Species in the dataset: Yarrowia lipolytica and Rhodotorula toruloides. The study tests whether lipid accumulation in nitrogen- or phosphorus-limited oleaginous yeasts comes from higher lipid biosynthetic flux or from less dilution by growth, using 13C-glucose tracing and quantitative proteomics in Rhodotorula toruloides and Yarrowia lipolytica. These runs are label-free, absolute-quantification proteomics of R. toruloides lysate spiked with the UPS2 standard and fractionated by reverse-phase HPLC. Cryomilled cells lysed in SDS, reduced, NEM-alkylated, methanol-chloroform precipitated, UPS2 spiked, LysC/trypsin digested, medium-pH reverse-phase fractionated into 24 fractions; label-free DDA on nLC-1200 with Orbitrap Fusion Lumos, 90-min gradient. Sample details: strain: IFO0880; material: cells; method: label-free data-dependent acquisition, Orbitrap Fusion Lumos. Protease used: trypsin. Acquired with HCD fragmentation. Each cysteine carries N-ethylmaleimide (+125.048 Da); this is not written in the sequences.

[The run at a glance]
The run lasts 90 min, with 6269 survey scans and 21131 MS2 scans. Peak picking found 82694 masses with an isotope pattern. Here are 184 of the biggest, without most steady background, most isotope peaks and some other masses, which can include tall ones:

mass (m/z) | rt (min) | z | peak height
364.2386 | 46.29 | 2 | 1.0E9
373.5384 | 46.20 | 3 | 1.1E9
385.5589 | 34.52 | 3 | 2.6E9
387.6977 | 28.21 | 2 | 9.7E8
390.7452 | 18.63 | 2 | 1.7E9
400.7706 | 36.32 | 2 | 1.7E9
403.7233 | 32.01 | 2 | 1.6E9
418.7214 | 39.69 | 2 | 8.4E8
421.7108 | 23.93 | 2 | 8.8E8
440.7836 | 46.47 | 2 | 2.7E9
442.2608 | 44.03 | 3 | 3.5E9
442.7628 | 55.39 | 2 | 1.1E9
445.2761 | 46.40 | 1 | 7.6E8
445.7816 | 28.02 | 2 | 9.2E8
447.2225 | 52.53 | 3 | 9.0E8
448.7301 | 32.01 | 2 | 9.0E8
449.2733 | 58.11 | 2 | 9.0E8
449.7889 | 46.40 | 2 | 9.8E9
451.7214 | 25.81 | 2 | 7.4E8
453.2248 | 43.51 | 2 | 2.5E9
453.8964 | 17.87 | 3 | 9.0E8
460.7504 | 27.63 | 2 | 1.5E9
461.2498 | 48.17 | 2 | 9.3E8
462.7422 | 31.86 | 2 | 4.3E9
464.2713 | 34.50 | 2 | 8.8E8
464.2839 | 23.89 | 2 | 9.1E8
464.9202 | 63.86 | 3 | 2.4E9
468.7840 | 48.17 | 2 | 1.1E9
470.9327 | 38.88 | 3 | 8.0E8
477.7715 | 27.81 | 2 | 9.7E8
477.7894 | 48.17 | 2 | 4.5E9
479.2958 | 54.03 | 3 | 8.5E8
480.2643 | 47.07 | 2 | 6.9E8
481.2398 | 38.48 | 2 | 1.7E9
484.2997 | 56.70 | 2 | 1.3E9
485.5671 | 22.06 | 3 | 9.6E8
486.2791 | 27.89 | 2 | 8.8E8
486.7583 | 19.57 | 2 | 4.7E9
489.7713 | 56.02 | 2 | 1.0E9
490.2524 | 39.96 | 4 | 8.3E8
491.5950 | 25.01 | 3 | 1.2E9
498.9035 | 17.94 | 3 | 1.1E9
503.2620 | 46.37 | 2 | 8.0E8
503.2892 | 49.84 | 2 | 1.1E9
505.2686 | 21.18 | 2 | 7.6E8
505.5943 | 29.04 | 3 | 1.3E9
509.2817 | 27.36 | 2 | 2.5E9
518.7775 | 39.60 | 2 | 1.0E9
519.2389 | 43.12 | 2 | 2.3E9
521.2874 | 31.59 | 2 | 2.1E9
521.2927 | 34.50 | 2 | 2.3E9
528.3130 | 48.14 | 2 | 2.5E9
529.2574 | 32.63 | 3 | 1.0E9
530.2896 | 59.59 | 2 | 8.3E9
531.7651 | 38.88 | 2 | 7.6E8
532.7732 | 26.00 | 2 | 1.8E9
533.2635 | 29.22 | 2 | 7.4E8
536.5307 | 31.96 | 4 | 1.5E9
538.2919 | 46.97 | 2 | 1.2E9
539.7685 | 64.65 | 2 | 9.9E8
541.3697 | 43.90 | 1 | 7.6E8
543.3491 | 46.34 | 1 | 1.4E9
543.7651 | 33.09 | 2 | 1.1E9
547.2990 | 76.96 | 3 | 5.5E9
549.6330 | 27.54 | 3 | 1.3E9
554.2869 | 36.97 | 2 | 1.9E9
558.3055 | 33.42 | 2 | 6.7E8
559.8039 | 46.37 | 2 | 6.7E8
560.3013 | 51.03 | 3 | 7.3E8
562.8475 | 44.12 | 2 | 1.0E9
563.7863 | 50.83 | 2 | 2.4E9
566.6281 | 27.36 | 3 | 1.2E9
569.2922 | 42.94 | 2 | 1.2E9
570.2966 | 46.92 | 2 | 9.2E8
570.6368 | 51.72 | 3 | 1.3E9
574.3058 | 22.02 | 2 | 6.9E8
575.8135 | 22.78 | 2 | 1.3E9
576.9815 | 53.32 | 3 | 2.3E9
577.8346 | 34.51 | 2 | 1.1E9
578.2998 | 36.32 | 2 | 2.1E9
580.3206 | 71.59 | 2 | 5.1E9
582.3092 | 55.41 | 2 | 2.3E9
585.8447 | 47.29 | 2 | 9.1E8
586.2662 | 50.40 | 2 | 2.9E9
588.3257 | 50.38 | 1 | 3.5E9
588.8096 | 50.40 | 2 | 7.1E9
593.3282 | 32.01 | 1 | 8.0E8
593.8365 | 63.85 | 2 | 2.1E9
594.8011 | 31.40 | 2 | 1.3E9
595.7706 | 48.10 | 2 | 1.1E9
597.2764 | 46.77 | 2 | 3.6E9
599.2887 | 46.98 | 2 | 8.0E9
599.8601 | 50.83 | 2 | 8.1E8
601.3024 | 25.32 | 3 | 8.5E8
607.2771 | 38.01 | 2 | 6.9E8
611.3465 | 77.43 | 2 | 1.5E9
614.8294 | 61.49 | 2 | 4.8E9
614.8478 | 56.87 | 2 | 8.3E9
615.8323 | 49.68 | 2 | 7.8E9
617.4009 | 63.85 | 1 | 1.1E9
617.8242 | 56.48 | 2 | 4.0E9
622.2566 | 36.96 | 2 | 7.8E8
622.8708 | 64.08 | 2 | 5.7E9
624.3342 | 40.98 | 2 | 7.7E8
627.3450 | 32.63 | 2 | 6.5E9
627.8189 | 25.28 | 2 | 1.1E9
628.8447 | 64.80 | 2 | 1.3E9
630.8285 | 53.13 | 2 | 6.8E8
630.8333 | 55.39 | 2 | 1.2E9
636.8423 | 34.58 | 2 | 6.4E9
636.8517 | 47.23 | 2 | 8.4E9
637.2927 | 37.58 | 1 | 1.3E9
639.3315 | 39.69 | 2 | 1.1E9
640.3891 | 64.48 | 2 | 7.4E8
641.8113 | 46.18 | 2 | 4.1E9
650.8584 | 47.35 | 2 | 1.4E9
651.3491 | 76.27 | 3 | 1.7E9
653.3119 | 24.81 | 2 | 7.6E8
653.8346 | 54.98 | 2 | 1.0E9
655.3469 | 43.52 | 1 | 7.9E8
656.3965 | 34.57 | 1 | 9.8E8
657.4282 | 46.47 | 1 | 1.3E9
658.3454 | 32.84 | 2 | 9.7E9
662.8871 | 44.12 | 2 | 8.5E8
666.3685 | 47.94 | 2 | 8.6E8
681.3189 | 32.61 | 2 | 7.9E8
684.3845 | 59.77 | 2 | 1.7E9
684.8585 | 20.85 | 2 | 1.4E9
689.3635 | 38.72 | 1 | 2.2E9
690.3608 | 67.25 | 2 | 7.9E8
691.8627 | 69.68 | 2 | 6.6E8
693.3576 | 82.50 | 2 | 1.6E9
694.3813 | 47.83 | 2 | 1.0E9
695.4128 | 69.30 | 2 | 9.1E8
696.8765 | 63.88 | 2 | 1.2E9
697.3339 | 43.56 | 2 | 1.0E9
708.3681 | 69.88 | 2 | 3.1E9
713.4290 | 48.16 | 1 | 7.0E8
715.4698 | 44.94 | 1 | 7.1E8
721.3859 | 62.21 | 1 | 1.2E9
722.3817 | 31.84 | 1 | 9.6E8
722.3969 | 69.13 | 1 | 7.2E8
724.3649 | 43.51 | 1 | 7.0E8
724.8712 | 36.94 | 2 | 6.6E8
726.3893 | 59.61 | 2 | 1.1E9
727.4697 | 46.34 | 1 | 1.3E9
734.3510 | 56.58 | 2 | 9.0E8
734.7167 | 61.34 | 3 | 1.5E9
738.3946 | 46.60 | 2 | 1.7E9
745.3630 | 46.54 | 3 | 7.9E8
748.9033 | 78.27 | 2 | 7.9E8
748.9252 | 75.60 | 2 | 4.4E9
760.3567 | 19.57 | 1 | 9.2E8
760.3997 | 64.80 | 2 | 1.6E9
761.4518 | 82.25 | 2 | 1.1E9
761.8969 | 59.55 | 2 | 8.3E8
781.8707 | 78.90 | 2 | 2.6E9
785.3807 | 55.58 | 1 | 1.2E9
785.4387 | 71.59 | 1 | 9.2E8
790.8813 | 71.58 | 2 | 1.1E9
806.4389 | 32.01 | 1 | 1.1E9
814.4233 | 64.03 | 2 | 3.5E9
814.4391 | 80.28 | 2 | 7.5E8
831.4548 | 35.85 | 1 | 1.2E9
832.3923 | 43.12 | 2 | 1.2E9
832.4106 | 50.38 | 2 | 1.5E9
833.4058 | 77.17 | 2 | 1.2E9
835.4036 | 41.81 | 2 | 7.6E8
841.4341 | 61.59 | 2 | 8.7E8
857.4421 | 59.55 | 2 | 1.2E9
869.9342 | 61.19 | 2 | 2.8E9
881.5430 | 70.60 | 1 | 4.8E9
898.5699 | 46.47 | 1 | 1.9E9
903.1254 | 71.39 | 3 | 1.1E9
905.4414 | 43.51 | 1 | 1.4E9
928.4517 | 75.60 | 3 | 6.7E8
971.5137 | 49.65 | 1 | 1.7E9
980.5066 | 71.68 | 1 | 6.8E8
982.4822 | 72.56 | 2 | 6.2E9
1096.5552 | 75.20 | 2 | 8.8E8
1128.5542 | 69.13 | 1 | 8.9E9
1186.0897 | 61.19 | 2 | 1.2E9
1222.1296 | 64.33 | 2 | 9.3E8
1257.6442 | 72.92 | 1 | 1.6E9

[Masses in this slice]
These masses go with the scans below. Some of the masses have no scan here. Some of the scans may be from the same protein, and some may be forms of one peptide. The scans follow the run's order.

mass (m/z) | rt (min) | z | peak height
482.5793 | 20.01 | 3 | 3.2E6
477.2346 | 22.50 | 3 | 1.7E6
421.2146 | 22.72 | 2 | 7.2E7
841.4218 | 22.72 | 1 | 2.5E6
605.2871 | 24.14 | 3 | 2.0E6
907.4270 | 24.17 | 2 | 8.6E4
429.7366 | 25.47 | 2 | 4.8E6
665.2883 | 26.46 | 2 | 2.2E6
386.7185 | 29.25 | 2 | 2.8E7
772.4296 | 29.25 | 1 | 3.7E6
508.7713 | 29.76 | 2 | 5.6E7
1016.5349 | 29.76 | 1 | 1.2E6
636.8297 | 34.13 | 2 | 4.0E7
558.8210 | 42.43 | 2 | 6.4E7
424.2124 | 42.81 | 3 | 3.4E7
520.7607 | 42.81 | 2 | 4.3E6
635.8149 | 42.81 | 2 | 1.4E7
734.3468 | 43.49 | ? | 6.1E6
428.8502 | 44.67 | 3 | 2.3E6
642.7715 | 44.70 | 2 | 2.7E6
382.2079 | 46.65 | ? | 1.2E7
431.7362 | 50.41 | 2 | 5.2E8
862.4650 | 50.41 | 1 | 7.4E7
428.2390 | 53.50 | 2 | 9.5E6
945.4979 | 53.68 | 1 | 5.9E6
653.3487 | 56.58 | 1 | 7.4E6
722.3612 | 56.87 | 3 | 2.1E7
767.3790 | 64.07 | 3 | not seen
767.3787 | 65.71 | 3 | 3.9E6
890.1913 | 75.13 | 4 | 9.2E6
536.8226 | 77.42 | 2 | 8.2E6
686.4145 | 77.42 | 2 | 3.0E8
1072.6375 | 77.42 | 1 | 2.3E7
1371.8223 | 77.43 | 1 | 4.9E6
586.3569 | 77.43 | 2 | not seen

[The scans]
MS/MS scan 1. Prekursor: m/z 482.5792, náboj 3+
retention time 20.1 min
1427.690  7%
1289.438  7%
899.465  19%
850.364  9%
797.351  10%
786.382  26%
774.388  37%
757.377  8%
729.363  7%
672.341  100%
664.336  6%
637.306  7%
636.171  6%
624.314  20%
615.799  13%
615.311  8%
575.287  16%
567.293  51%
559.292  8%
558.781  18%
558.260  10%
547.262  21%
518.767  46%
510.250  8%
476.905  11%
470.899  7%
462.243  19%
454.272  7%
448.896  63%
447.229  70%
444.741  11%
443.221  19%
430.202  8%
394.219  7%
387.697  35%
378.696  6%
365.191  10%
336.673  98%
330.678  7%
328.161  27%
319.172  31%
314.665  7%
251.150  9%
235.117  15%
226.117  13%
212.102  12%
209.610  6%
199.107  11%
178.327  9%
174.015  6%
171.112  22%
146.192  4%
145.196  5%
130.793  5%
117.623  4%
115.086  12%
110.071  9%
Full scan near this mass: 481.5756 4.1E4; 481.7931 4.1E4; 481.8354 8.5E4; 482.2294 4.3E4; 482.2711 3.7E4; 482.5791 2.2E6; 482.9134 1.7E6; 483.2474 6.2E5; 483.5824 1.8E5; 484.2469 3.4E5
Interpreted peaks:
- y3, 319.172
- y4, 447.229
- y5, 575.287
- y6, 672.341
- y6++, 336.673
- y7, 786.382
- y8, 899.465
- y9++, 518.767
- y10++, 567.293
- y11++, 624.314
- y12+++, 448.896
- b2, 199.107
- b5, 547.262
- b6++, 330.678
- b7, 774.388
- b7++, 387.697
- y4-NH3, 430.202
- y5-NH3, 558.260
- y6-NH3++, 328.161
- y9-NH3++, 510.250
- y10-NH3++, 558.781
- y11-H2O++, 615.311
- y11-NH3++, 615.799
- b7-H2O++, 378.696
- a2, 171.112
- precursor-NH3+++, 476.905
- internal PN, 212.102
- internal PQ, 226.117
- internal PH, 235.117
- internal HL, 251.150
- internal HLN, 365.191
- internal NPHL, 462.243
- imm H, 110.071
Shortlist: {"TPNPHLNPQQGSR": "very strong, 99%"}

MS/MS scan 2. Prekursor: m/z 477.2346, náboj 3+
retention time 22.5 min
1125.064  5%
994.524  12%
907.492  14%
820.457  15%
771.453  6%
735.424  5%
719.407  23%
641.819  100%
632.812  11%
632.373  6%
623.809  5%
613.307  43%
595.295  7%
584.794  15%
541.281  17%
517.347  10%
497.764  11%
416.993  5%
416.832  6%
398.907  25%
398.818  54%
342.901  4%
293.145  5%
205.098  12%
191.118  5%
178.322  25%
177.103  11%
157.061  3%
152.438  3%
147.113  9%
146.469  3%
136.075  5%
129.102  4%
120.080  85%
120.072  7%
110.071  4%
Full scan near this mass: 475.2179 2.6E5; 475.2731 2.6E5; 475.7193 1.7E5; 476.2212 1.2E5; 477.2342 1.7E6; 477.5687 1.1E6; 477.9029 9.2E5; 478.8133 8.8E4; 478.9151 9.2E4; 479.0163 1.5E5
Interpreted peaks: -
Shortlist: unknown

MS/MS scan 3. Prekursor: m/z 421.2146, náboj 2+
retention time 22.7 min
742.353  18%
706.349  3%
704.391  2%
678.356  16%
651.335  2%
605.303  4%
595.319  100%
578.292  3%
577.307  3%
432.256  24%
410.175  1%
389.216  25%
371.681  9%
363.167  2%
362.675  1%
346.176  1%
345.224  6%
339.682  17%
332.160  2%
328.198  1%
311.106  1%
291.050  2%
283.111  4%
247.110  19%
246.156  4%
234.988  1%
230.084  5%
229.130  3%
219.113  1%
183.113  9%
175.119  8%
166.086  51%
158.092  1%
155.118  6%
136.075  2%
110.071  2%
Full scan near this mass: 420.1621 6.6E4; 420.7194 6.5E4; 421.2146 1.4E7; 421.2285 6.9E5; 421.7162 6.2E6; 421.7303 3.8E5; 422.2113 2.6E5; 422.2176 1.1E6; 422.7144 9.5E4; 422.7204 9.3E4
Interpreted peaks:
- y1, 175.119
- y2, 246.156
- y3, 345.224
- y4, 432.256
- y5, 595.319
- y6, 742.353
- y6++, 371.681
- b2, 247.110
- b3, 410.175
- y1-NH3, 158.092
- y2-NH3, 229.130
- y3-NH3, 328.198
- y5-H2O, 577.307
- y5-NH3, 578.292
- y6-CH4SO, 678.356
- y6-CH4SO++, 339.682
- y6-H2O++, 362.675
- y6-NH3++, 363.167
- b2-CH4SO, 183.113
- b3-CH4SO, 346.176
- a2, 219.113
- precursor-CH4SO++, 389.216
- internal M[+15.9949]Y-CO, 283.111
- internal M[+15.9949]Y, 311.106
- imm Y, 136.075
Shortlist: {"VM[+15.9949]YSVAR": "very strong, 99%"}

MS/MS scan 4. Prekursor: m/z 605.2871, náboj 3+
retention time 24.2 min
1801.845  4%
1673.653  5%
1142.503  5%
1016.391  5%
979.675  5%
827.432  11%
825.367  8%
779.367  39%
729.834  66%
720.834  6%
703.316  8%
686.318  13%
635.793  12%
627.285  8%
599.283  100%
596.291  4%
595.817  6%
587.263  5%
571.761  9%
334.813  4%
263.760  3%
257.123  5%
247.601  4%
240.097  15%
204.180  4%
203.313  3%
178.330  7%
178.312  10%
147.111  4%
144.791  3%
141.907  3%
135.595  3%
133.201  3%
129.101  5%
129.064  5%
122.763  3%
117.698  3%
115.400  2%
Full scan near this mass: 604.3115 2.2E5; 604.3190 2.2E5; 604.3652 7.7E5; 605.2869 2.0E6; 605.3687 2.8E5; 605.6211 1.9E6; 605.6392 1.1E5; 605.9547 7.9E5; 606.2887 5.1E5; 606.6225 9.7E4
Interpreted peaks:
- y1, 147.111
- y7, 827.432
- y9++, 571.761
- y10++, 635.793
- y11++, 686.318
- y12++, 729.834
- y13++, 779.367
- b2, 257.123
- y1-H2O, 129.101
- y10-NH3++, 627.285
- y12-H2O++, 720.834
- b2-NH3, 240.097
- b14-H2O++, 825.367
- precursor-H2O+++, 599.283
Shortlist: {"QQVSTQCSPNRTPDK": "very strong, 99%"}

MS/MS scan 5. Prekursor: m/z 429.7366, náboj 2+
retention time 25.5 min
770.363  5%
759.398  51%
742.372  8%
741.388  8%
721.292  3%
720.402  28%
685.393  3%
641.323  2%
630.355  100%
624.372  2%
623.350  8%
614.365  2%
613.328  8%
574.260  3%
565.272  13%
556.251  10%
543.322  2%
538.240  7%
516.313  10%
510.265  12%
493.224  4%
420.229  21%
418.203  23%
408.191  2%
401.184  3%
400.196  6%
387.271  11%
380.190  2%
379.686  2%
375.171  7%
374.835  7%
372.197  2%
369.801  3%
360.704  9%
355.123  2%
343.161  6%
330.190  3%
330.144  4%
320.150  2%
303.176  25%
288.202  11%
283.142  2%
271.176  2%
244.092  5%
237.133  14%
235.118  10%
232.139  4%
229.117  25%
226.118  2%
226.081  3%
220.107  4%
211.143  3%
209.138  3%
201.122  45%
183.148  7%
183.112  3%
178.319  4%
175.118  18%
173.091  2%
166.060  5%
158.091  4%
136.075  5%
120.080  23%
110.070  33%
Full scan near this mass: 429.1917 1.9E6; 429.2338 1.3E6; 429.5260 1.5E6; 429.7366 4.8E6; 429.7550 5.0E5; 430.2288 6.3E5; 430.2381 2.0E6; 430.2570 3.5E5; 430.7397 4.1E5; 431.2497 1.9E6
Interpreted peaks:
- y1, 175.118
- y2, 288.202
- y3, 387.271
- y4, 516.313
- y5, 630.355
- y6, 759.398
- b2, 229.117
- b3, 343.161
- y1-NH3, 158.091
- y2-NH3, 271.176
- y5-NH3, 613.328
- y6-H2O, 741.388
- y6-NH3, 742.372
- a2, 201.122
- internal EN-H2O, 226.081
- internal EN, 244.092
Shortlist: {"VENEVLR": "very strong, 98%"}

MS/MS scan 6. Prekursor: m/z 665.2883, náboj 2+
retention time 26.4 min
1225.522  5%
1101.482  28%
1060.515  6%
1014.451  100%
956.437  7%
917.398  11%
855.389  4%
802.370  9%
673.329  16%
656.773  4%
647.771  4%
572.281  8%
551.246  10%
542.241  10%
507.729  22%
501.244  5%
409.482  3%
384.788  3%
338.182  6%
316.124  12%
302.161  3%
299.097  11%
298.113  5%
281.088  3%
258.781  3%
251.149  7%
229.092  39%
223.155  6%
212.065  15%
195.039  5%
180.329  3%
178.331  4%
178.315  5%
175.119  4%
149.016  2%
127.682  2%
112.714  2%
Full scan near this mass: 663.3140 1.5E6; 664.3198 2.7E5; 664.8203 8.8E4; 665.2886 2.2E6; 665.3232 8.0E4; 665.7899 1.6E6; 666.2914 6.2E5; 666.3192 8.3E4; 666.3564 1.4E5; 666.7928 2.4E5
Interpreted peaks:
- y1, 175.119
- y2, 338.182
- y3, 501.244
- y4, 572.281
- y5, 673.329
- y6, 802.370
- y7, 917.398
- y8, 1014.451
- y8++, 507.729
- y9, 1101.482
- y9++, 551.246
- b2, 229.092
- b3, 316.124
- y9-H2O++, 542.241
- b2-NH3, 212.065
- b3-H2O, 298.113
- b3-NH3, 299.097
- precursor-NH3++, 656.773
Shortlist: {"NNSPDETAYYR": "very strong, 99%"}

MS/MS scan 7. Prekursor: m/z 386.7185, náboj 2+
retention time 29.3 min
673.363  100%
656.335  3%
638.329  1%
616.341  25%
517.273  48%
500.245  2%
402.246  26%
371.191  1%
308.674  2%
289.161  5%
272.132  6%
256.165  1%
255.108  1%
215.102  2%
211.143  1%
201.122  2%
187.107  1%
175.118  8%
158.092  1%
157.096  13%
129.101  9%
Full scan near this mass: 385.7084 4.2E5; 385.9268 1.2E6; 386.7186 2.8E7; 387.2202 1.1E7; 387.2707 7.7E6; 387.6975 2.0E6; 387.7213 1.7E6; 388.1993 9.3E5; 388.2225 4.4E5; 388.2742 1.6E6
Interpreted peaks:
- y1, 175.118
- y2, 289.161
- y3, 402.246
- y4, 517.273
- y5, 616.341
- y5++, 308.674
- y6, 673.363
- b2, 157.096
- b3, 256.165
- b4, 371.191
- y1-NH3, 158.092
- y2-NH3, 272.132
- y4-NH3, 500.245
- y6-NH3, 656.335
- a2, 129.101
- internal VD-CO, 187.107
- internal VD, 215.102
Shortlist: {"VGVDINR": "very strong, 99%"}

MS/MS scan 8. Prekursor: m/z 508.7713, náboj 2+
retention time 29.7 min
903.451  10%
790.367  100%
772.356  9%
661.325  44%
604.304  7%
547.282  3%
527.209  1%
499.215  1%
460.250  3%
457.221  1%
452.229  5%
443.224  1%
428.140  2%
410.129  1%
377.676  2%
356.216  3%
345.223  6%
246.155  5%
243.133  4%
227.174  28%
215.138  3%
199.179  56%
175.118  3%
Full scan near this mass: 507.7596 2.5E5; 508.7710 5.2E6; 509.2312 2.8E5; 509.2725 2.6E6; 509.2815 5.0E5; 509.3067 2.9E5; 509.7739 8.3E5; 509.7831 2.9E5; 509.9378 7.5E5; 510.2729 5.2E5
Interpreted peaks:
- y1, 175.118
- y2, 246.155
- y3, 345.223
- y4, 460.250
- y5, 547.282
- y6, 604.304
- y7, 661.325
- y8, 790.367
- y9, 903.451
- y9++, 452.229
- b2, 227.174
- b3, 356.216
- y4-NH3, 443.224
- y8-H2O, 772.356
- a2, 199.179
- internal LE-CO, 215.138
- internal LE, 243.133
Shortlist: {"LLEGGSDVAR": "very strong, 99%"}

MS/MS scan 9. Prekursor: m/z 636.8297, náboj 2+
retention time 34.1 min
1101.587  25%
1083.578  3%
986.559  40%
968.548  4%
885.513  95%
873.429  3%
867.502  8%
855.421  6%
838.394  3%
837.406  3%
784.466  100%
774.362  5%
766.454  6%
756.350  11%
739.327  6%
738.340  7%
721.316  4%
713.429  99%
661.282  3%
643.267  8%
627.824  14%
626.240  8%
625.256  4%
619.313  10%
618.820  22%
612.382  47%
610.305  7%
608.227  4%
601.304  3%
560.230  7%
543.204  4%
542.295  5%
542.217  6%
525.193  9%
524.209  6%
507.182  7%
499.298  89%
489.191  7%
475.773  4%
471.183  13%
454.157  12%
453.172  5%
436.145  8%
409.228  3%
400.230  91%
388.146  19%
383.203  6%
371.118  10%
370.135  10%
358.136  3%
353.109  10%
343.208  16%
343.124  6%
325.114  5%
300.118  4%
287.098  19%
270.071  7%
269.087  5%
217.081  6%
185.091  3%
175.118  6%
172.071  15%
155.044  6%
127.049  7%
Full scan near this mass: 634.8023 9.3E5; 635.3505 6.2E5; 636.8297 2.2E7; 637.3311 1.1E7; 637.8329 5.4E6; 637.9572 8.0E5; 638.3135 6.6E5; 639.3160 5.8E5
Interpreted peaks:
- y1, 175.118
- y3, 343.208
- y4, 400.230
- y5, 499.298
- y6, 612.382
- y7, 713.429
- y8, 784.466
- y9, 885.513
- y10, 986.559
- y11, 1101.587
- b2, 172.071
- b3, 287.098
- b4, 388.146
- b5, 489.191
- b6, 560.230
- b7, 661.282
- b8, 774.362
- b9, 873.429
- y4-NH3, 383.203
- y8-H2O, 766.454
- y9-H2O, 867.502
- y10-H2O, 968.548
- y11-H2O, 1083.578
- y11-H2O++, 542.295
- b2-NH3, 155.044
- b3-H2O, 269.087
- b3-NH3, 270.071
- b4-H2O, 370.135
- b4-NH3, 371.118
- b5-H2O, 471.183
- b6-H2O, 542.217
- b6-NH3, 543.204
- b7-H2O, 643.267
- b8-H2O, 756.350
- b9-H2O, 855.421
- precursor-H2O++, 627.824
- internal DT, 217.081
Shortlist: {"GNDTTATIVGPAR": "very strong, 99%"}

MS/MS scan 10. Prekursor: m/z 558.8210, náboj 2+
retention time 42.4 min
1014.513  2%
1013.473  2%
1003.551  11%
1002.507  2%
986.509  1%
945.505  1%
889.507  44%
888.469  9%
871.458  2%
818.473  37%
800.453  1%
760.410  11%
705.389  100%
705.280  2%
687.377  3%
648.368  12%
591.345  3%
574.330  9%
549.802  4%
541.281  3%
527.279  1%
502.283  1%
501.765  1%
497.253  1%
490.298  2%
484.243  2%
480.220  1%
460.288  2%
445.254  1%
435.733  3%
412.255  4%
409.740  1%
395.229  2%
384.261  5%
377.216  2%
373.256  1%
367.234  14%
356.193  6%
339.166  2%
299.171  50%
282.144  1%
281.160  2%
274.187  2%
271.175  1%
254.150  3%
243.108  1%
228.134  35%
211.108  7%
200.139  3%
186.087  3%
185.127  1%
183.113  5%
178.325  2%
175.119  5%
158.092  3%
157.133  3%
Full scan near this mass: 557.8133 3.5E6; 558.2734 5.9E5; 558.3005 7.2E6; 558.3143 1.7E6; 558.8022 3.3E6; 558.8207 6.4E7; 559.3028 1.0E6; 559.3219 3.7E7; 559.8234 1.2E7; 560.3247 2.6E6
Interpreted peaks:
- y1, 175.119
- y3, 377.216
- y4, 490.298
- y5, 591.345
- y6, 648.368
- y7, 705.389
- y8, 818.473
- y8++, 409.740
- y9, 889.507
- y9++, 445.254
- y10, 1003.551
- y10++, 502.283
- b2, 228.134
- b3, 299.171
- b4, 412.255
- y1-NH3, 158.092
- y7-H2O, 687.377
- b2-NH3, 211.108
- b3-H2O, 281.160
- b3-NH3, 282.144
- b4-NH3, 395.229
- a2, 200.139
- a3, 271.175
- a4, 384.261
- internal AI-CO, 157.133
- internal AI, 185.127
- internal NA, 186.087
- internal NAIG, 356.193
Shortlist: {"INAIGGTLTTR": "very strong, 99%"}

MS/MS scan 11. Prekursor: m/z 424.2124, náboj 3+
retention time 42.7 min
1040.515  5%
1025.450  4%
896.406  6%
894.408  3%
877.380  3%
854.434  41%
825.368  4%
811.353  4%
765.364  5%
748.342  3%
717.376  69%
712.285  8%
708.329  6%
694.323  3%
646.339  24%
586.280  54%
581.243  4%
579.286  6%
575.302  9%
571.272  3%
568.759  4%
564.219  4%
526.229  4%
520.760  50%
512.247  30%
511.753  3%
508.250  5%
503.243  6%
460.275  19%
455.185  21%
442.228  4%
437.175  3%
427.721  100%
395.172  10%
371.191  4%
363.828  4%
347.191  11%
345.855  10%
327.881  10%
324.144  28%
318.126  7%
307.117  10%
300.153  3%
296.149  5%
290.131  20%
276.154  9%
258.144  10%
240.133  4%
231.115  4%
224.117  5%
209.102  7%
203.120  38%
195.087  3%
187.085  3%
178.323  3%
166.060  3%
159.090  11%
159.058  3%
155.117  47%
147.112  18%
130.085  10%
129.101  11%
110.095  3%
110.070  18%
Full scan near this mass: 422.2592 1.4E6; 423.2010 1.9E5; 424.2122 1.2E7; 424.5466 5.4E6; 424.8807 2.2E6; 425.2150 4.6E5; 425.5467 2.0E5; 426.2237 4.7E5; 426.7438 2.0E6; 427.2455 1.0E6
Interpreted peaks:
- y1, 147.112
- y2, 276.154
- y3, 347.191
- y4, 460.275
- y5, 575.302
- y6, 646.339
- y7, 717.376
- y8, 854.434
- y8++, 427.721
- y9, 1040.515
- y9++, 520.760
- y10++, 586.280
- b2, 231.115
- b7, 811.353
- y1-H2O, 129.101
- y1-NH3, 130.085
- y2-H2O, 258.144
- y9-H2O++, 511.753
- y9-NH3++, 512.247
- a2, 203.120
- internal HA, 209.102
- internal MW-CO, 290.131
- internal WH-CO, 296.149
- internal ADL, 300.153
- internal MW, 318.126
- internal WH, 324.144
- internal AADL, 371.191
- internal MWH, 455.185
- imm H, 110.070
- imm W, 159.090
Shortlist: {"VMWHAADLAEK": "very strong, 99%"}

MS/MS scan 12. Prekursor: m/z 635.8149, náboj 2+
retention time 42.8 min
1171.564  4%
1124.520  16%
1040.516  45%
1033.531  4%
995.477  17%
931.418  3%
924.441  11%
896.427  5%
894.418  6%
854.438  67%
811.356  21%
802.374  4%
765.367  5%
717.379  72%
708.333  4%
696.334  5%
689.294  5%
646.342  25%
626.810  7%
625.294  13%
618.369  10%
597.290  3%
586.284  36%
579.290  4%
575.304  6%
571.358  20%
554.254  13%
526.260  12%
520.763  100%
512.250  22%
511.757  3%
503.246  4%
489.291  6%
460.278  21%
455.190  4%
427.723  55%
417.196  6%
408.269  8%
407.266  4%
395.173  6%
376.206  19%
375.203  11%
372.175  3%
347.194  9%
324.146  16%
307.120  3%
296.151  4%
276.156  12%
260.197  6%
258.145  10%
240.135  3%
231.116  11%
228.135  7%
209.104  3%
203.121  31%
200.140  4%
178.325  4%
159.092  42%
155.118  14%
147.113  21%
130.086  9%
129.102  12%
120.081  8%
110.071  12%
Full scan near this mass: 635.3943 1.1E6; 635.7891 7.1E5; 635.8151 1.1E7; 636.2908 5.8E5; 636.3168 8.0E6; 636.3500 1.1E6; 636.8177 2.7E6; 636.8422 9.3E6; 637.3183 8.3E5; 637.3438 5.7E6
Same neutral mass as scan 11, in a different charge state and at about the same time. Recurring here: scan 11's y5, y6, y7, y8, y8++, y9, y9++ and y10++.
Interpreted peaks:
- y1, 147.113
- y2, 276.156
- y3, 347.194
- y4, 460.278
- y5, 575.304
- y6, 646.342
- y7, 717.379
- y8, 854.438
- y8++, 427.723
- y9, 1040.516
- y9++, 520.763
- y10, 1171.564
- y10++, 586.284
- b2, 231.116
- b3, 417.196
- b4, 554.254
- b5, 625.294
- b6, 696.334
- b7, 811.356
- b8, 924.441
- b9, 995.477
- b10, 1124.520
- y1-H2O, 129.102
- y1-NH3, 130.086
- y2-H2O, 258.145
- y9-H2O++, 511.757
- y9-NH3++, 512.250
- a2, 203.121
- a4, 526.260
- precursor-H2O++, 626.810
- internal HA, 209.104
- internal WH-CO, 296.151
- internal WH, 324.146
- imm H, 110.071
- imm W, 159.092
Shortlist: {"VMWHAADLAEK": "very strong, 99%"}

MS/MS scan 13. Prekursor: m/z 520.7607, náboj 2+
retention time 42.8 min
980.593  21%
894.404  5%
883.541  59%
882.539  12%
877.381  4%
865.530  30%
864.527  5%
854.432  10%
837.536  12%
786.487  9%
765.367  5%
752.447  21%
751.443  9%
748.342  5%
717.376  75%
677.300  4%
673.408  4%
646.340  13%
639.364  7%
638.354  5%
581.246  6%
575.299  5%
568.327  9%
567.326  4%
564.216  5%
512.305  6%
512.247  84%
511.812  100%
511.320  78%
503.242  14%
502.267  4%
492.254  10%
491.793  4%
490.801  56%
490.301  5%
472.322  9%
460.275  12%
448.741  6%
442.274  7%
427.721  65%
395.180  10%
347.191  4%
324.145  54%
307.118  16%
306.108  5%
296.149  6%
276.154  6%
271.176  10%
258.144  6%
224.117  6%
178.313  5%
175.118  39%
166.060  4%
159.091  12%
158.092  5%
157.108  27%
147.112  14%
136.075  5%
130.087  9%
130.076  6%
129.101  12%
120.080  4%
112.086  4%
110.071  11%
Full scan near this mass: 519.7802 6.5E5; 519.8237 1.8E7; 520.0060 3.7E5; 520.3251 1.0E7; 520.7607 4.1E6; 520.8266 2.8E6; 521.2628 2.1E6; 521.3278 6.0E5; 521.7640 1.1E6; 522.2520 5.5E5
Relative to scan 12, the neutral mass is about 230.11 Da lighter. The two peak together, so the shorter may have broken off the longer in the ion source. Recurring here: scan 12's y2, y3, y4, y5, y6, y7, y8 and y8++. Shifted by that mass: scan 12's b4 to 324.145 (b2 here), b5 to 395.180 (b3 here), b7 to 581.246 (b5 here), b9 to 765.367 (b7 here), b10 to 894.404 (b8 here).
Interpreted peaks:
- y1, 147.112
- y2, 276.154
- y3, 347.191
- y4, 460.275
- y5, 575.299
- y6, 646.340
- y7, 717.376
- y8, 854.432
- y8++, 427.721
- b2, 324.145
- b3, 395.180
- b5, 581.246
- b7, 765.367
- b8, 894.404
- y1-H2O, 129.101
- y1-NH3, 130.087
- y2-H2O, 258.144
- a2, 296.149
- precursor-NH3++, 512.247
- imm H, 110.071
- imm W, 159.091
Shortlist: {"WHAADLAEK": "very strong, 99%"}

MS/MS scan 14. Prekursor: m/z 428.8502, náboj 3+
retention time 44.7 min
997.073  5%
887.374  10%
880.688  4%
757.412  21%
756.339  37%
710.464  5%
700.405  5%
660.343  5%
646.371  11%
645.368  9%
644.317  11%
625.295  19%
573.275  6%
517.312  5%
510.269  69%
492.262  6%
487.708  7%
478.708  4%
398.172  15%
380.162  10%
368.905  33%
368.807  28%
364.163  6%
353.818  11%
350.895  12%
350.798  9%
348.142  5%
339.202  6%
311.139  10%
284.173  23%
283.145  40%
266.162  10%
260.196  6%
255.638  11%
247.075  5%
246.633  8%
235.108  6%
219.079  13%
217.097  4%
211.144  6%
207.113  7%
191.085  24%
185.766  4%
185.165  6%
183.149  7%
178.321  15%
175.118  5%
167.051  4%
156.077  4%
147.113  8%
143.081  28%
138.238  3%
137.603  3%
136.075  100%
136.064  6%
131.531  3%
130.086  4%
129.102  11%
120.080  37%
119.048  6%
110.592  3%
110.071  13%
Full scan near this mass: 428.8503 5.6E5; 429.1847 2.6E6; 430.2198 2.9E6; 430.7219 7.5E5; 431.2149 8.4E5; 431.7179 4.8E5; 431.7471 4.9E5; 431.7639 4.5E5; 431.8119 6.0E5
Interpreted peaks:
- y1, 147.113
- y2, 284.173
- y3++, 207.113
- y4, 510.269
- y4++, 255.638
- y5, 625.295
- y6, 756.339
- y7, 887.374
- y8++, 487.708
- b2, 311.139
- b3, 398.172
- y1-H2O, 129.102
- y1-NH3, 130.086
- y2-H2O, 266.162
- y4-H2O, 492.262
- y4-H2O++, 246.633
- y8-H2O++, 478.708
- b3-H2O, 380.162
- a2, 283.145
- internal SM-CO, 191.085
- internal FS-H2O, 217.097
- internal SM, 219.079
- internal FS, 235.108
- internal MD, 247.075
- internal PEH, 364.163
- imm H, 110.071
- imm F, 120.080
- imm Y, 136.075
Shortlist: {"YFSMMDPEHK": "very strong, 99%"}

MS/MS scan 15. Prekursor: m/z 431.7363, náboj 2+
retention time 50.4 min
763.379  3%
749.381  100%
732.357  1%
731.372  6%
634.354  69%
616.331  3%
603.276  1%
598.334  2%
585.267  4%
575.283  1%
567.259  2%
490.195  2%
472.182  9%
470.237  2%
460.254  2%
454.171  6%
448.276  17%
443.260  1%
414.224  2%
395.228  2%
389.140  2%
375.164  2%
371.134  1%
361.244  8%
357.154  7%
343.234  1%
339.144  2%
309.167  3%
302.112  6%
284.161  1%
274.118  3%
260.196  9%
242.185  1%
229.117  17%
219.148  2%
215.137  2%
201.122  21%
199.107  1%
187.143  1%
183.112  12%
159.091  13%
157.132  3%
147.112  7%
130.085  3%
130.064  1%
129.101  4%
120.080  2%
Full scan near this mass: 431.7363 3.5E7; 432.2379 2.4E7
Interpreted peaks:
- y1, 147.112
- y2, 260.196
- y3, 361.244
- y4, 448.276
- y5, 634.354
- y6, 749.381
- b2, 229.117
- b5, 603.276
- y1-H2O, 129.101
- y1-NH3, 130.085
- y2-H2O, 242.185
- y3-H2O, 343.234
- y5-NH3++, 309.167
- y6-H2O, 731.372
- y6-NH3, 732.357
- b5-H2O, 585.267
- a2, 201.122
- a5, 575.283
- internal TI-CO, 187.143
- internal TI, 215.137
- internal WS, 274.118
- internal DW, 302.112
- internal WST-H2O, 357.154
- internal WST, 375.164
- internal DWST, 490.195
- imm W, 159.091
Shortlist: {"IDWSTIK": "very strong, 99%"}

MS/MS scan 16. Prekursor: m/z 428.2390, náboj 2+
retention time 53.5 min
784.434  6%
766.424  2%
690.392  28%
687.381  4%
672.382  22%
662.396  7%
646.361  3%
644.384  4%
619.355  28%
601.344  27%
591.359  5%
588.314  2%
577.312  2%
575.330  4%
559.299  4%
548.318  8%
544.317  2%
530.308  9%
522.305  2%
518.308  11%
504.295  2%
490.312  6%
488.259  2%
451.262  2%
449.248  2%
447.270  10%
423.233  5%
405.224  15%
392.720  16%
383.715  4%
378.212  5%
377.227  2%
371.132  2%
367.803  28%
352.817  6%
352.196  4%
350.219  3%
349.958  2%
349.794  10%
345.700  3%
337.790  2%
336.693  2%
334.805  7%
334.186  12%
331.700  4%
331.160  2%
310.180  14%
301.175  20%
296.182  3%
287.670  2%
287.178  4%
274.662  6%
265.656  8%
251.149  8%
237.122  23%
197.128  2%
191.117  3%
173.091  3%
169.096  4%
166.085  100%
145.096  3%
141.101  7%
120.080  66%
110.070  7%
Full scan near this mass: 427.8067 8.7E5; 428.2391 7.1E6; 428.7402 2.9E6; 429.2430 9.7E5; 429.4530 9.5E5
Interpreted peaks:
- y1, 166.085
- y2, 237.122
- y5, 588.314
- y6, 687.381
- y7, 784.434
- y7++, 392.720
- b2, 169.096
- b4, 405.224
- b5, 518.308
- b6, 619.355
- b6++, 310.180
- b7, 690.392
- b7++, 345.700
- y7-H2O, 766.424
- y7-H2O++, 383.715
- b6-H2O, 601.344
- b6-H2O++, 301.175
- b7-H2O, 672.382
- b7-H2O++, 336.693
- a2, 141.101
- a4, 377.227
- a5, 490.312
- a6, 591.359
- a7, 662.396
- internal TA-CO, 145.096
- internal TA, 173.091
- internal PV, 197.128
- internal HL, 251.149
- internal PVH, 334.186
- internal VHL, 350.219
- internal HLT, 352.196
- internal HLTA, 423.233
- internal PVHL, 447.270
- internal PVHLT, 548.318
- imm H, 110.070
- imm F, 120.080
Shortlist: {"APVHLTAF": "very strong, 99%"}

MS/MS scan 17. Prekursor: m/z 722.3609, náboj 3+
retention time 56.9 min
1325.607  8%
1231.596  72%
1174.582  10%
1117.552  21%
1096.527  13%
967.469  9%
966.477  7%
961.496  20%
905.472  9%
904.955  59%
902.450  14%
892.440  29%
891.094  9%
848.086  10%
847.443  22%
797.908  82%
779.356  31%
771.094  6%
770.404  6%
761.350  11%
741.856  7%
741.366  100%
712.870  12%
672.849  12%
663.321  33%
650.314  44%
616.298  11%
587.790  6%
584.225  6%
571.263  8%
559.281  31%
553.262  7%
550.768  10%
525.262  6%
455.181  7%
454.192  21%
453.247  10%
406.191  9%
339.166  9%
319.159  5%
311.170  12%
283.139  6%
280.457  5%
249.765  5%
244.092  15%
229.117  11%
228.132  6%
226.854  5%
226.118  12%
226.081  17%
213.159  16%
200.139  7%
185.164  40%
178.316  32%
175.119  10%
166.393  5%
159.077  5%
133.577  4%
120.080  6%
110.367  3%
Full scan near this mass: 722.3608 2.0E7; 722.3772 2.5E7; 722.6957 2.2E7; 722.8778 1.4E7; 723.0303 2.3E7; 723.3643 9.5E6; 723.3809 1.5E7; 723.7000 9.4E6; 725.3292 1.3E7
Interpreted peaks:
- y1, 175.119
- y8, 902.450
- y10, 1096.527
- y12++, 663.321
- y15++, 797.908
- y16++, 847.443
- y17++, 904.955
- y18++, 961.496
- b2, 244.092
- b2-H2O, 226.081
- b3-H2O, 339.166
- b4-H2O, 454.192
- b4-NH3, 455.181
- b5-H2O, 553.262
- internal VI-CO, 185.164
- internal NI-CO, 200.139
- internal VI, 213.159
- internal NI, 228.132
- internal ID, 229.117
- imm F, 120.080
Shortlist: {"ENIDVIGVTQGHGFEGVTHR": "strong, 90%"}

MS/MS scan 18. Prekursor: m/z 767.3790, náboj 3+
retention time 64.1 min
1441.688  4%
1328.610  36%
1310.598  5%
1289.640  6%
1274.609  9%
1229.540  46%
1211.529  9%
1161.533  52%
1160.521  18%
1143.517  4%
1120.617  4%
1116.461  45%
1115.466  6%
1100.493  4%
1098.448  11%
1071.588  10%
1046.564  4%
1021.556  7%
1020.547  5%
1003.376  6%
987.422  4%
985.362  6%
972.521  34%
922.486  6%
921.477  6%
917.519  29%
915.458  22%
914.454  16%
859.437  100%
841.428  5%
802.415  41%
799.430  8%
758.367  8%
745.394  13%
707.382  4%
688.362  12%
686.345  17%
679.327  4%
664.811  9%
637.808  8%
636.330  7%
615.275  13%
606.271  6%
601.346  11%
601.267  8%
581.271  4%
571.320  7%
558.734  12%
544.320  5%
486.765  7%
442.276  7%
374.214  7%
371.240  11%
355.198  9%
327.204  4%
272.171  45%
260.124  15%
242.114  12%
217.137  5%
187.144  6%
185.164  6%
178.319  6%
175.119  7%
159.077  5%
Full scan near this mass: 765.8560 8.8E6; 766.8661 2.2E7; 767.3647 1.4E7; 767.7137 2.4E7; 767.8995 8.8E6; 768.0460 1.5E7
Interpreted peaks:
- y1, 175.119
- y4, 374.214
- y6, 544.320
- y7, 601.346
- y9, 745.394
- y10, 802.415
- y11, 859.437
- y12, 972.521
- y12++, 486.765
- y13, 1071.588
- b9, 1003.376
- b10, 1116.461
- b10++, 558.734
- b11, 1229.540
- b11++, 615.275
- b12, 1328.610
- b12++, 664.811
- b13, 1441.688
- y11-H2O, 841.428
- b9-H2O, 985.362
- b10-H2O, 1098.448
- b11-H2O, 1211.529
- b11-H2O++, 606.271
- b12-H2O, 1310.598
- a3, 260.124
- internal TG, 159.077
- internal VIGG, 327.204
Shortlist: {"ETGGENHYDLIVIGGGSGGLGAAR": "very strong, 99%"}
Another precursor seems to contribute: LMQDEPLANTFVR, charge 2, m/z 767.39; its peaks: y6 707.382, y8 917.519, y9 1046.564, y11 1289.640

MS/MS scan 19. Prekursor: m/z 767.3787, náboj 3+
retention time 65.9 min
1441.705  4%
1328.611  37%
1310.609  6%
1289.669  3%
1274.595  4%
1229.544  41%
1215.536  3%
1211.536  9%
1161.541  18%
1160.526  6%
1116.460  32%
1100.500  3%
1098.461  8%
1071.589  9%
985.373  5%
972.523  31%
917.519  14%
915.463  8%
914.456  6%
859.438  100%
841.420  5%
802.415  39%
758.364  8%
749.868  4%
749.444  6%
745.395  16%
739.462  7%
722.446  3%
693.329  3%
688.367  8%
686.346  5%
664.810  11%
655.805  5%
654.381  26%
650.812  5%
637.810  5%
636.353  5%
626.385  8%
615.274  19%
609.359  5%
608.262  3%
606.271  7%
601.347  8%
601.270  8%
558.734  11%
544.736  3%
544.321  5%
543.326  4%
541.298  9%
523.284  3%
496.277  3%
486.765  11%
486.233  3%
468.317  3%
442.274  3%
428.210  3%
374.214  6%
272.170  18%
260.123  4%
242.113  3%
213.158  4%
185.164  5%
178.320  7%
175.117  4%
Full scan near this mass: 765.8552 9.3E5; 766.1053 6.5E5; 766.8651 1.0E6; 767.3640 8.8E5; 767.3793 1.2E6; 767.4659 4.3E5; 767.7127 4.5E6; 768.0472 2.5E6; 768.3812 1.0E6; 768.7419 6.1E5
The same precursor as scan 18, but 2 min later. The peaks in common include scan 18's y6, y7, y9, y10, y11, y12, y12++ and y13.
Interpreted peaks:
- y1, 175.117
- y4, 374.214
- y6, 544.321
- y7, 601.347
- y9, 745.395
- y10, 802.415
- y11, 859.438
- y12, 972.523
- y12++, 486.765
- y13, 1071.589
- b10, 1116.460
- b10++, 558.734
- b11, 1229.544
- b11++, 615.274
- b12, 1328.611
- b12++, 664.810
- b13, 1441.705
- b14++, 749.868
- y11-H2O, 841.420
- b9-H2O, 985.373
- b11-H2O, 1211.536
- b11-H2O++, 606.271
- b12-H2O, 1310.609
- b12-H2O++, 655.805
- a3, 260.123
- internal IV-CO, 185.164
- internal IV, 213.158
Shortlist: {"ETGGENHYDLIVIGGGSGGLGAAR": "strong, 90%"}

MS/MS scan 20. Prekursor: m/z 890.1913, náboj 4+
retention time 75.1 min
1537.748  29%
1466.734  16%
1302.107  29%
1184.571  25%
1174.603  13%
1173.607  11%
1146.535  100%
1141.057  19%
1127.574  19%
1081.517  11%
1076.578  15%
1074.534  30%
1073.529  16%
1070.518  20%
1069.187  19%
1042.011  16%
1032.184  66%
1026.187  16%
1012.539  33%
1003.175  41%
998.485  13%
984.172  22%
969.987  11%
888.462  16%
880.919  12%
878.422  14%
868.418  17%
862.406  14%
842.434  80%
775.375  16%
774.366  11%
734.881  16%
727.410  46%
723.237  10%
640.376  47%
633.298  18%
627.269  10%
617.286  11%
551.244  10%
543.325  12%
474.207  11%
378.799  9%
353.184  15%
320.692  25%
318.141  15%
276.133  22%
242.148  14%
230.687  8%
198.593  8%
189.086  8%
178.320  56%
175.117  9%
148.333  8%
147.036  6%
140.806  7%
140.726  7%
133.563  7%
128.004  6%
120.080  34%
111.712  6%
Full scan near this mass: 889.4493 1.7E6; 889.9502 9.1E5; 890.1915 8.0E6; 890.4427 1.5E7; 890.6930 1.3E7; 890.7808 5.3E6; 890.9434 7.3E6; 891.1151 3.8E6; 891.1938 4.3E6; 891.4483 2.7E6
Interpreted peaks:
- y1, 175.117
- y5, 543.325
- y6, 640.376
- y6++, 320.692
- y7, 727.410
- y8, 842.434
- y10, 1012.539
- y11, 1127.574
- y20++, 1076.578
- y28+++, 984.172
- y29+++, 1003.175
- y30+++, 1032.184
- b2, 189.086
- b5, 551.244
- b25++, 1302.107
- b25+++, 868.418
- y28-H2O++, 1466.734
- b3-H2O, 318.141
- internal FQ, 276.133
- internal SPPA, 353.184
- imm F, 120.080
Shortlist: {"TSFQSGPASEDEGLPRPHPLDVLDGIDSPPATVR": "strong, 90%"}

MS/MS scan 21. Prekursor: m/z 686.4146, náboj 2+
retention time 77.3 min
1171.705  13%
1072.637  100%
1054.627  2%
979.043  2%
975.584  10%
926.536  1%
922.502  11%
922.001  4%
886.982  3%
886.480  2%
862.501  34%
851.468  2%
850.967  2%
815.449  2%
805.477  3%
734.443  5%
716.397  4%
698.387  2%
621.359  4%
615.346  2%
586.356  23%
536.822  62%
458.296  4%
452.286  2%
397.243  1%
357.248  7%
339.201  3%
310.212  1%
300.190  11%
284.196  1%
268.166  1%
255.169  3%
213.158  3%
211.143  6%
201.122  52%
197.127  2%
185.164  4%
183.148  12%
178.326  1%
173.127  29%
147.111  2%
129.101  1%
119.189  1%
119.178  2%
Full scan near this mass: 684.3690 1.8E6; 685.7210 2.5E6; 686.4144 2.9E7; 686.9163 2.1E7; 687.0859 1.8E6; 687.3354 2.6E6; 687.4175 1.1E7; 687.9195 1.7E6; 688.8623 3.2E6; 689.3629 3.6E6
Interpreted peaks:
- y1, 147.111
- y3, 357.248
- y4, 458.296
- y5, 621.359
- y6, 734.443
- y7, 805.477
- y8, 862.501
- y9, 975.584
- y10, 1072.637
- y10++, 536.822
- y11, 1171.705
- y11++, 586.356
- b2, 201.122
- b3, 300.190
- b4, 397.243
- y1-H2O, 129.101
- y10-H2O, 1054.627
- a2, 173.127
- internal PI-CO, 183.148
- internal VP, 197.127
- internal PI, 211.143
- internal PIG, 268.166
- internal VPI, 310.212
- internal PIGA, 339.201
- internal PIGAL, 452.286
- internal PIGALY, 615.346
Shortlist: {"TVVPIGALYTPLK": "very strong, 99%"}

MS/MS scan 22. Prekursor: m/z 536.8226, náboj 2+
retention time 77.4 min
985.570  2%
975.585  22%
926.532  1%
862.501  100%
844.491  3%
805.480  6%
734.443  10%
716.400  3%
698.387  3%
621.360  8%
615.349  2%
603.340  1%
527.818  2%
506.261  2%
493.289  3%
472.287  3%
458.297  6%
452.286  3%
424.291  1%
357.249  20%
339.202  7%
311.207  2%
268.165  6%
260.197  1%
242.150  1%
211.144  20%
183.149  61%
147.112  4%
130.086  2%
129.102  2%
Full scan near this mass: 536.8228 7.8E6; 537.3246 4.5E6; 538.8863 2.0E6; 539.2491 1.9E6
Compared with scan 21, the neutral mass is about 299.18 Da lighter. The two peak together, so the shorter may have broken off the longer in the ion source. The peaks in common include scan 21's y1, y3, y4, y5, y6, y7, y8 and y9.
Interpreted peaks:
- y1, 147.112
- y2, 260.197
- y3, 357.249
- y4, 458.297
- y5, 621.360
- y6, 734.443
- y7, 805.480
- y8, 862.501
- y9, 975.585
- b2, 211.144
- b3, 268.165
- b4, 339.202
- b5, 452.286
- b6, 615.349
- b7, 716.400
- b9, 926.532
- y1-H2O, 129.102
- y1-NH3, 130.086
- y8-H2O, 844.491
- b7-H2O, 698.387
- a2, 183.149
- a4, 311.207
- a5, 424.291
- precursor-H2O++, 527.818
- internal IGA, 242.150
Shortlist: {"PIGALYTPLK": "very strong, 99%"}

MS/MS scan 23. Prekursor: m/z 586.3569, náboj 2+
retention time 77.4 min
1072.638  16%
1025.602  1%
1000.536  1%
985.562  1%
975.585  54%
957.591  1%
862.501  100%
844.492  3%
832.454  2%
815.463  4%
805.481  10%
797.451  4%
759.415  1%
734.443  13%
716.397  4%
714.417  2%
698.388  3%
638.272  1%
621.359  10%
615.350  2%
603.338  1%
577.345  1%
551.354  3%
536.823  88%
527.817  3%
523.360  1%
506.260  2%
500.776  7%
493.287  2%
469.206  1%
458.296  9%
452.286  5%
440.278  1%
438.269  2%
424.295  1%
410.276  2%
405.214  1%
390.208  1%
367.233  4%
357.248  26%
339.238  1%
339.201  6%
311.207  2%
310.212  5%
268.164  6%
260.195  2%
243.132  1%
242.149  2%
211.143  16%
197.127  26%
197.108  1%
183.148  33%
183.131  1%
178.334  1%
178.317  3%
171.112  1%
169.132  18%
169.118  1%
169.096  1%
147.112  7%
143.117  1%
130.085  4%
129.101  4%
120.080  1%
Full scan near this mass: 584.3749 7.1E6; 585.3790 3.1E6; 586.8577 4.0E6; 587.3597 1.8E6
Relative to scan 22, the neutral mass is about 99.07 Da heavier. Recurring here: that scan's y2, y3, y4, y5, y6, y7, y8 and y9. Shifted by that mass: scan 22's b2 to 310.212 (b3 here), b3 to 367.233 (b4 here), b4 to 438.269 (b5 here), b5 to 551.354 (b6 here), b6 to 714.417 (b7 here).
Interpreted peaks:
- y1, 147.112
- y2, 260.195
- y3, 357.248
- y4, 458.296
- y5, 621.359
- y6, 734.443
- y7, 805.481
- y8, 862.501
- y9, 975.585
- y10, 1072.638
- y10++, 536.823
- b2, 197.127
- b3, 310.212
- b4, 367.233
- b5, 438.269
- b6, 551.354
- b7, 714.417
- b8, 815.463
- b10, 1025.602
- y1-H2O, 129.101
- y1-NH3, 130.085
- y3-H2O, 339.238
- y8-H2O, 844.492
- y10-H2O++, 527.817
- b8-H2O, 797.451
- a2, 169.132
- a5, 410.276
- a6, 523.360
- precursor-H2O++, 577.345
- internal IG-CO, 143.117
- internal IG, 171.112
- internal PI-CO, 183.148
- internal PI, 211.143
- internal IGA, 242.149
- internal PIG, 268.164
- internal PIGA, 339.201
- internal GALY, 405.214
- internal PIGAL, 452.286
- internal PIGALY, 615.350
Shortlist: {"VPIGALYTPLK": "very strong, 99%"}

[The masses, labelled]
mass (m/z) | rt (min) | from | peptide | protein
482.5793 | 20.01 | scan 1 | TPNPHLNPQQGSR | Transcription elongation factor SPT6 (A0A0K3CCM4)
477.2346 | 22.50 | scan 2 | unknown | -
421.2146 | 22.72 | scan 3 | VM[+15.9949]YSVAR | BY PROTMAP: gi|342319576|gb|EGU11523.1| 60S ribosomal protein L3 [Rhodotorula glutinis ATCC 204091] (A0A0K3CE84)
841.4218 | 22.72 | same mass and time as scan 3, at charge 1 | VM[+15.9949]YSVAR | BY PROTMAP: gi|342319576|gb|EGU11523.1| 60S ribosomal protein L3 [Rhodotorula glutinis ATCC 204091] (A0A0K3CE84)
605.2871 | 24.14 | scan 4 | QQVSTQCSPNRTPDK | FGENESH: predicted gene_16.127 protein (A0A0K3CRV6)
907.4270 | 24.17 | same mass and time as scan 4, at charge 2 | QQVSTQCSPNRTPDK | FGENESH: predicted gene_16.127 protein (A0A0K3CRV6)
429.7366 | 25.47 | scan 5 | VENEVLR | FGENESH: predicted gene_16.127 protein (A0A0K3CRV6)
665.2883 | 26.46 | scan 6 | NNSPDETAYYR | Protein transport protein SEC23 (A0A0K3C8Z8)
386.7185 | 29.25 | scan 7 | VGVDINR | Transcription elongation factor SPT6 (A0A0K3CCM4)
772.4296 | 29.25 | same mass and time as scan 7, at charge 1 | VGVDINR | Transcription elongation factor SPT6 (A0A0K3CCM4)
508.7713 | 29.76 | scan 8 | LLEGGSDVAR | FGENESH: predicted gene_16.127 protein (A0A0K3CRV6)
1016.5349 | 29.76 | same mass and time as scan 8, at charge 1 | LLEGGSDVAR | FGENESH: predicted gene_16.127 protein (A0A0K3CRV6)
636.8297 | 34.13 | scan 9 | GNDTTATIVGPAR | FGENESH: predicted gene_16.127 protein (A0A0K3CRV6)
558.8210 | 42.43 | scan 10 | INAIGGTLTTR | Transcription elongation factor SPT6 (A0A0K3CCM4)
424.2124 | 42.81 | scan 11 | VMWHAADLAEK | Glutathione reductase (A0A2T0A7E1)
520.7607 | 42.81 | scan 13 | WHAADLAEK | Glutathione reductase (A0A2T0A7E1)
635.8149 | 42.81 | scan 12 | VMWHAADLAEK | Glutathione reductase (A0A2T0A7E1)
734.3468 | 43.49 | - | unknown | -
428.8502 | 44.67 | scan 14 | YFSMMDPEHK | Glutathione reductase (A0A2T0A7E1)
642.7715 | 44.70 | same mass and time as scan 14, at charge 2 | YFSMMDPEHK | Glutathione reductase (A0A2T0A7E1)
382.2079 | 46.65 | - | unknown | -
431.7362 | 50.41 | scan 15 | IDWSTIK | Glutathione reductase (A0A2T0A7E1)
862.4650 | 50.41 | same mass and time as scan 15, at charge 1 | IDWSTIK | Glutathione reductase (A0A2T0A7E1)
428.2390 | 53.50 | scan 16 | APVHLTAF | BY PROTMAP: gi|342319576|gb|EGU11523.1| 60S ribosomal protein L3 [Rhodotorula glutinis ATCC 204091] (A0A0K3CE84)
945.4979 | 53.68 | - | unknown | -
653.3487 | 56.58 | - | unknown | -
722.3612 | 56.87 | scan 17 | ENIDVIGVTQGHGFEGVTHR | BY PROTMAP: gi|342319576|gb|EGU11523.1| 60S ribosomal protein L3 [Rhodotorula glutinis ATCC 204091] (A0A0K3CE84)
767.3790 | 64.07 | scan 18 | ETGGENHYDLIVIGGGSGGLGAAR | Glutathione reductase (A0A2T0A7E1)
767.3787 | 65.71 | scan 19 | ETGGENHYDLIVIGGGSGGLGAAR | Glutathione reductase (A0A2T0A7E1)
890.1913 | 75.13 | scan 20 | TSFQSGPASEDEGLPRPHPLDVLDGIDSPPATVR | FGENESH: predicted gene_16.127 protein (A0A0K3CRV6)
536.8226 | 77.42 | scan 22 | PIGALYTPLK | Protein transport protein SEC23 (A0A0K3C8Z8)
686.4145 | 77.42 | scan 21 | TVVPIGALYTPLK | Protein transport protein SEC23 (A0A0K3C8Z8)
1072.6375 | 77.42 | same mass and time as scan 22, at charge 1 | PIGALYTPLK | Protein transport protein SEC23 (A0A0K3C8Z8)
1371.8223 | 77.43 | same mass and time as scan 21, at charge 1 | TVVPIGALYTPLK | Protein transport protein SEC23 (A0A0K3C8Z8)
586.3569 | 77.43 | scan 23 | VPIGALYTPLK | Protein transport protein SEC23 (A0A0K3C8Z8)

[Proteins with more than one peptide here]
- Scans 1, 7 and 10: 3 peptides of Transcription elongation factor SPT6 (FGENESH: predicted gene_3.629, A0A0K3CCM4). These scans cover residues 946-952, 981-991 and 1482-1494 of its 1558 residues.
- Scans 3, 16 and 17: 3 peptides of BY PROTMAP: gi|342319576|gb|EGU11523.1| 60S ribosomal protein L3 [Rhodotorula glutinis ATCC 204091] (FGENESH: predicted gene_6.36, A0A0K3CE84). These scans cover residues 88-95, 264-283 and 311-317 of its 439 residues.
- Scans 4, 5, 8, 9 and 20: 5 peptides of FGENESH: predicted gene_16.127 protein (FGENESH: predicted gene_16.127, A0A0K3CRV6). These scans cover residues 105-117, 214-247, 759-768, 977-991 and 1164-1170 of its 1482 residues.
- Scans 6, 21, 22 and 23: 4 peptides of Protein transport protein SEC23 (FGENESH: predicted gene_2.157, A0A0K3C8Z8). These scans cover residues 35-47 and 596-606 of its 768 residues.
- Scans 11, 12, 13, 14, 15, 18 and 19: 5 peptides of Glutathione reductase (AAT19DRAFT_15482, A0A2T0A7E1). These scans cover residues 12-35, 67-77, 95-101 and 417-426 of its 490 residues.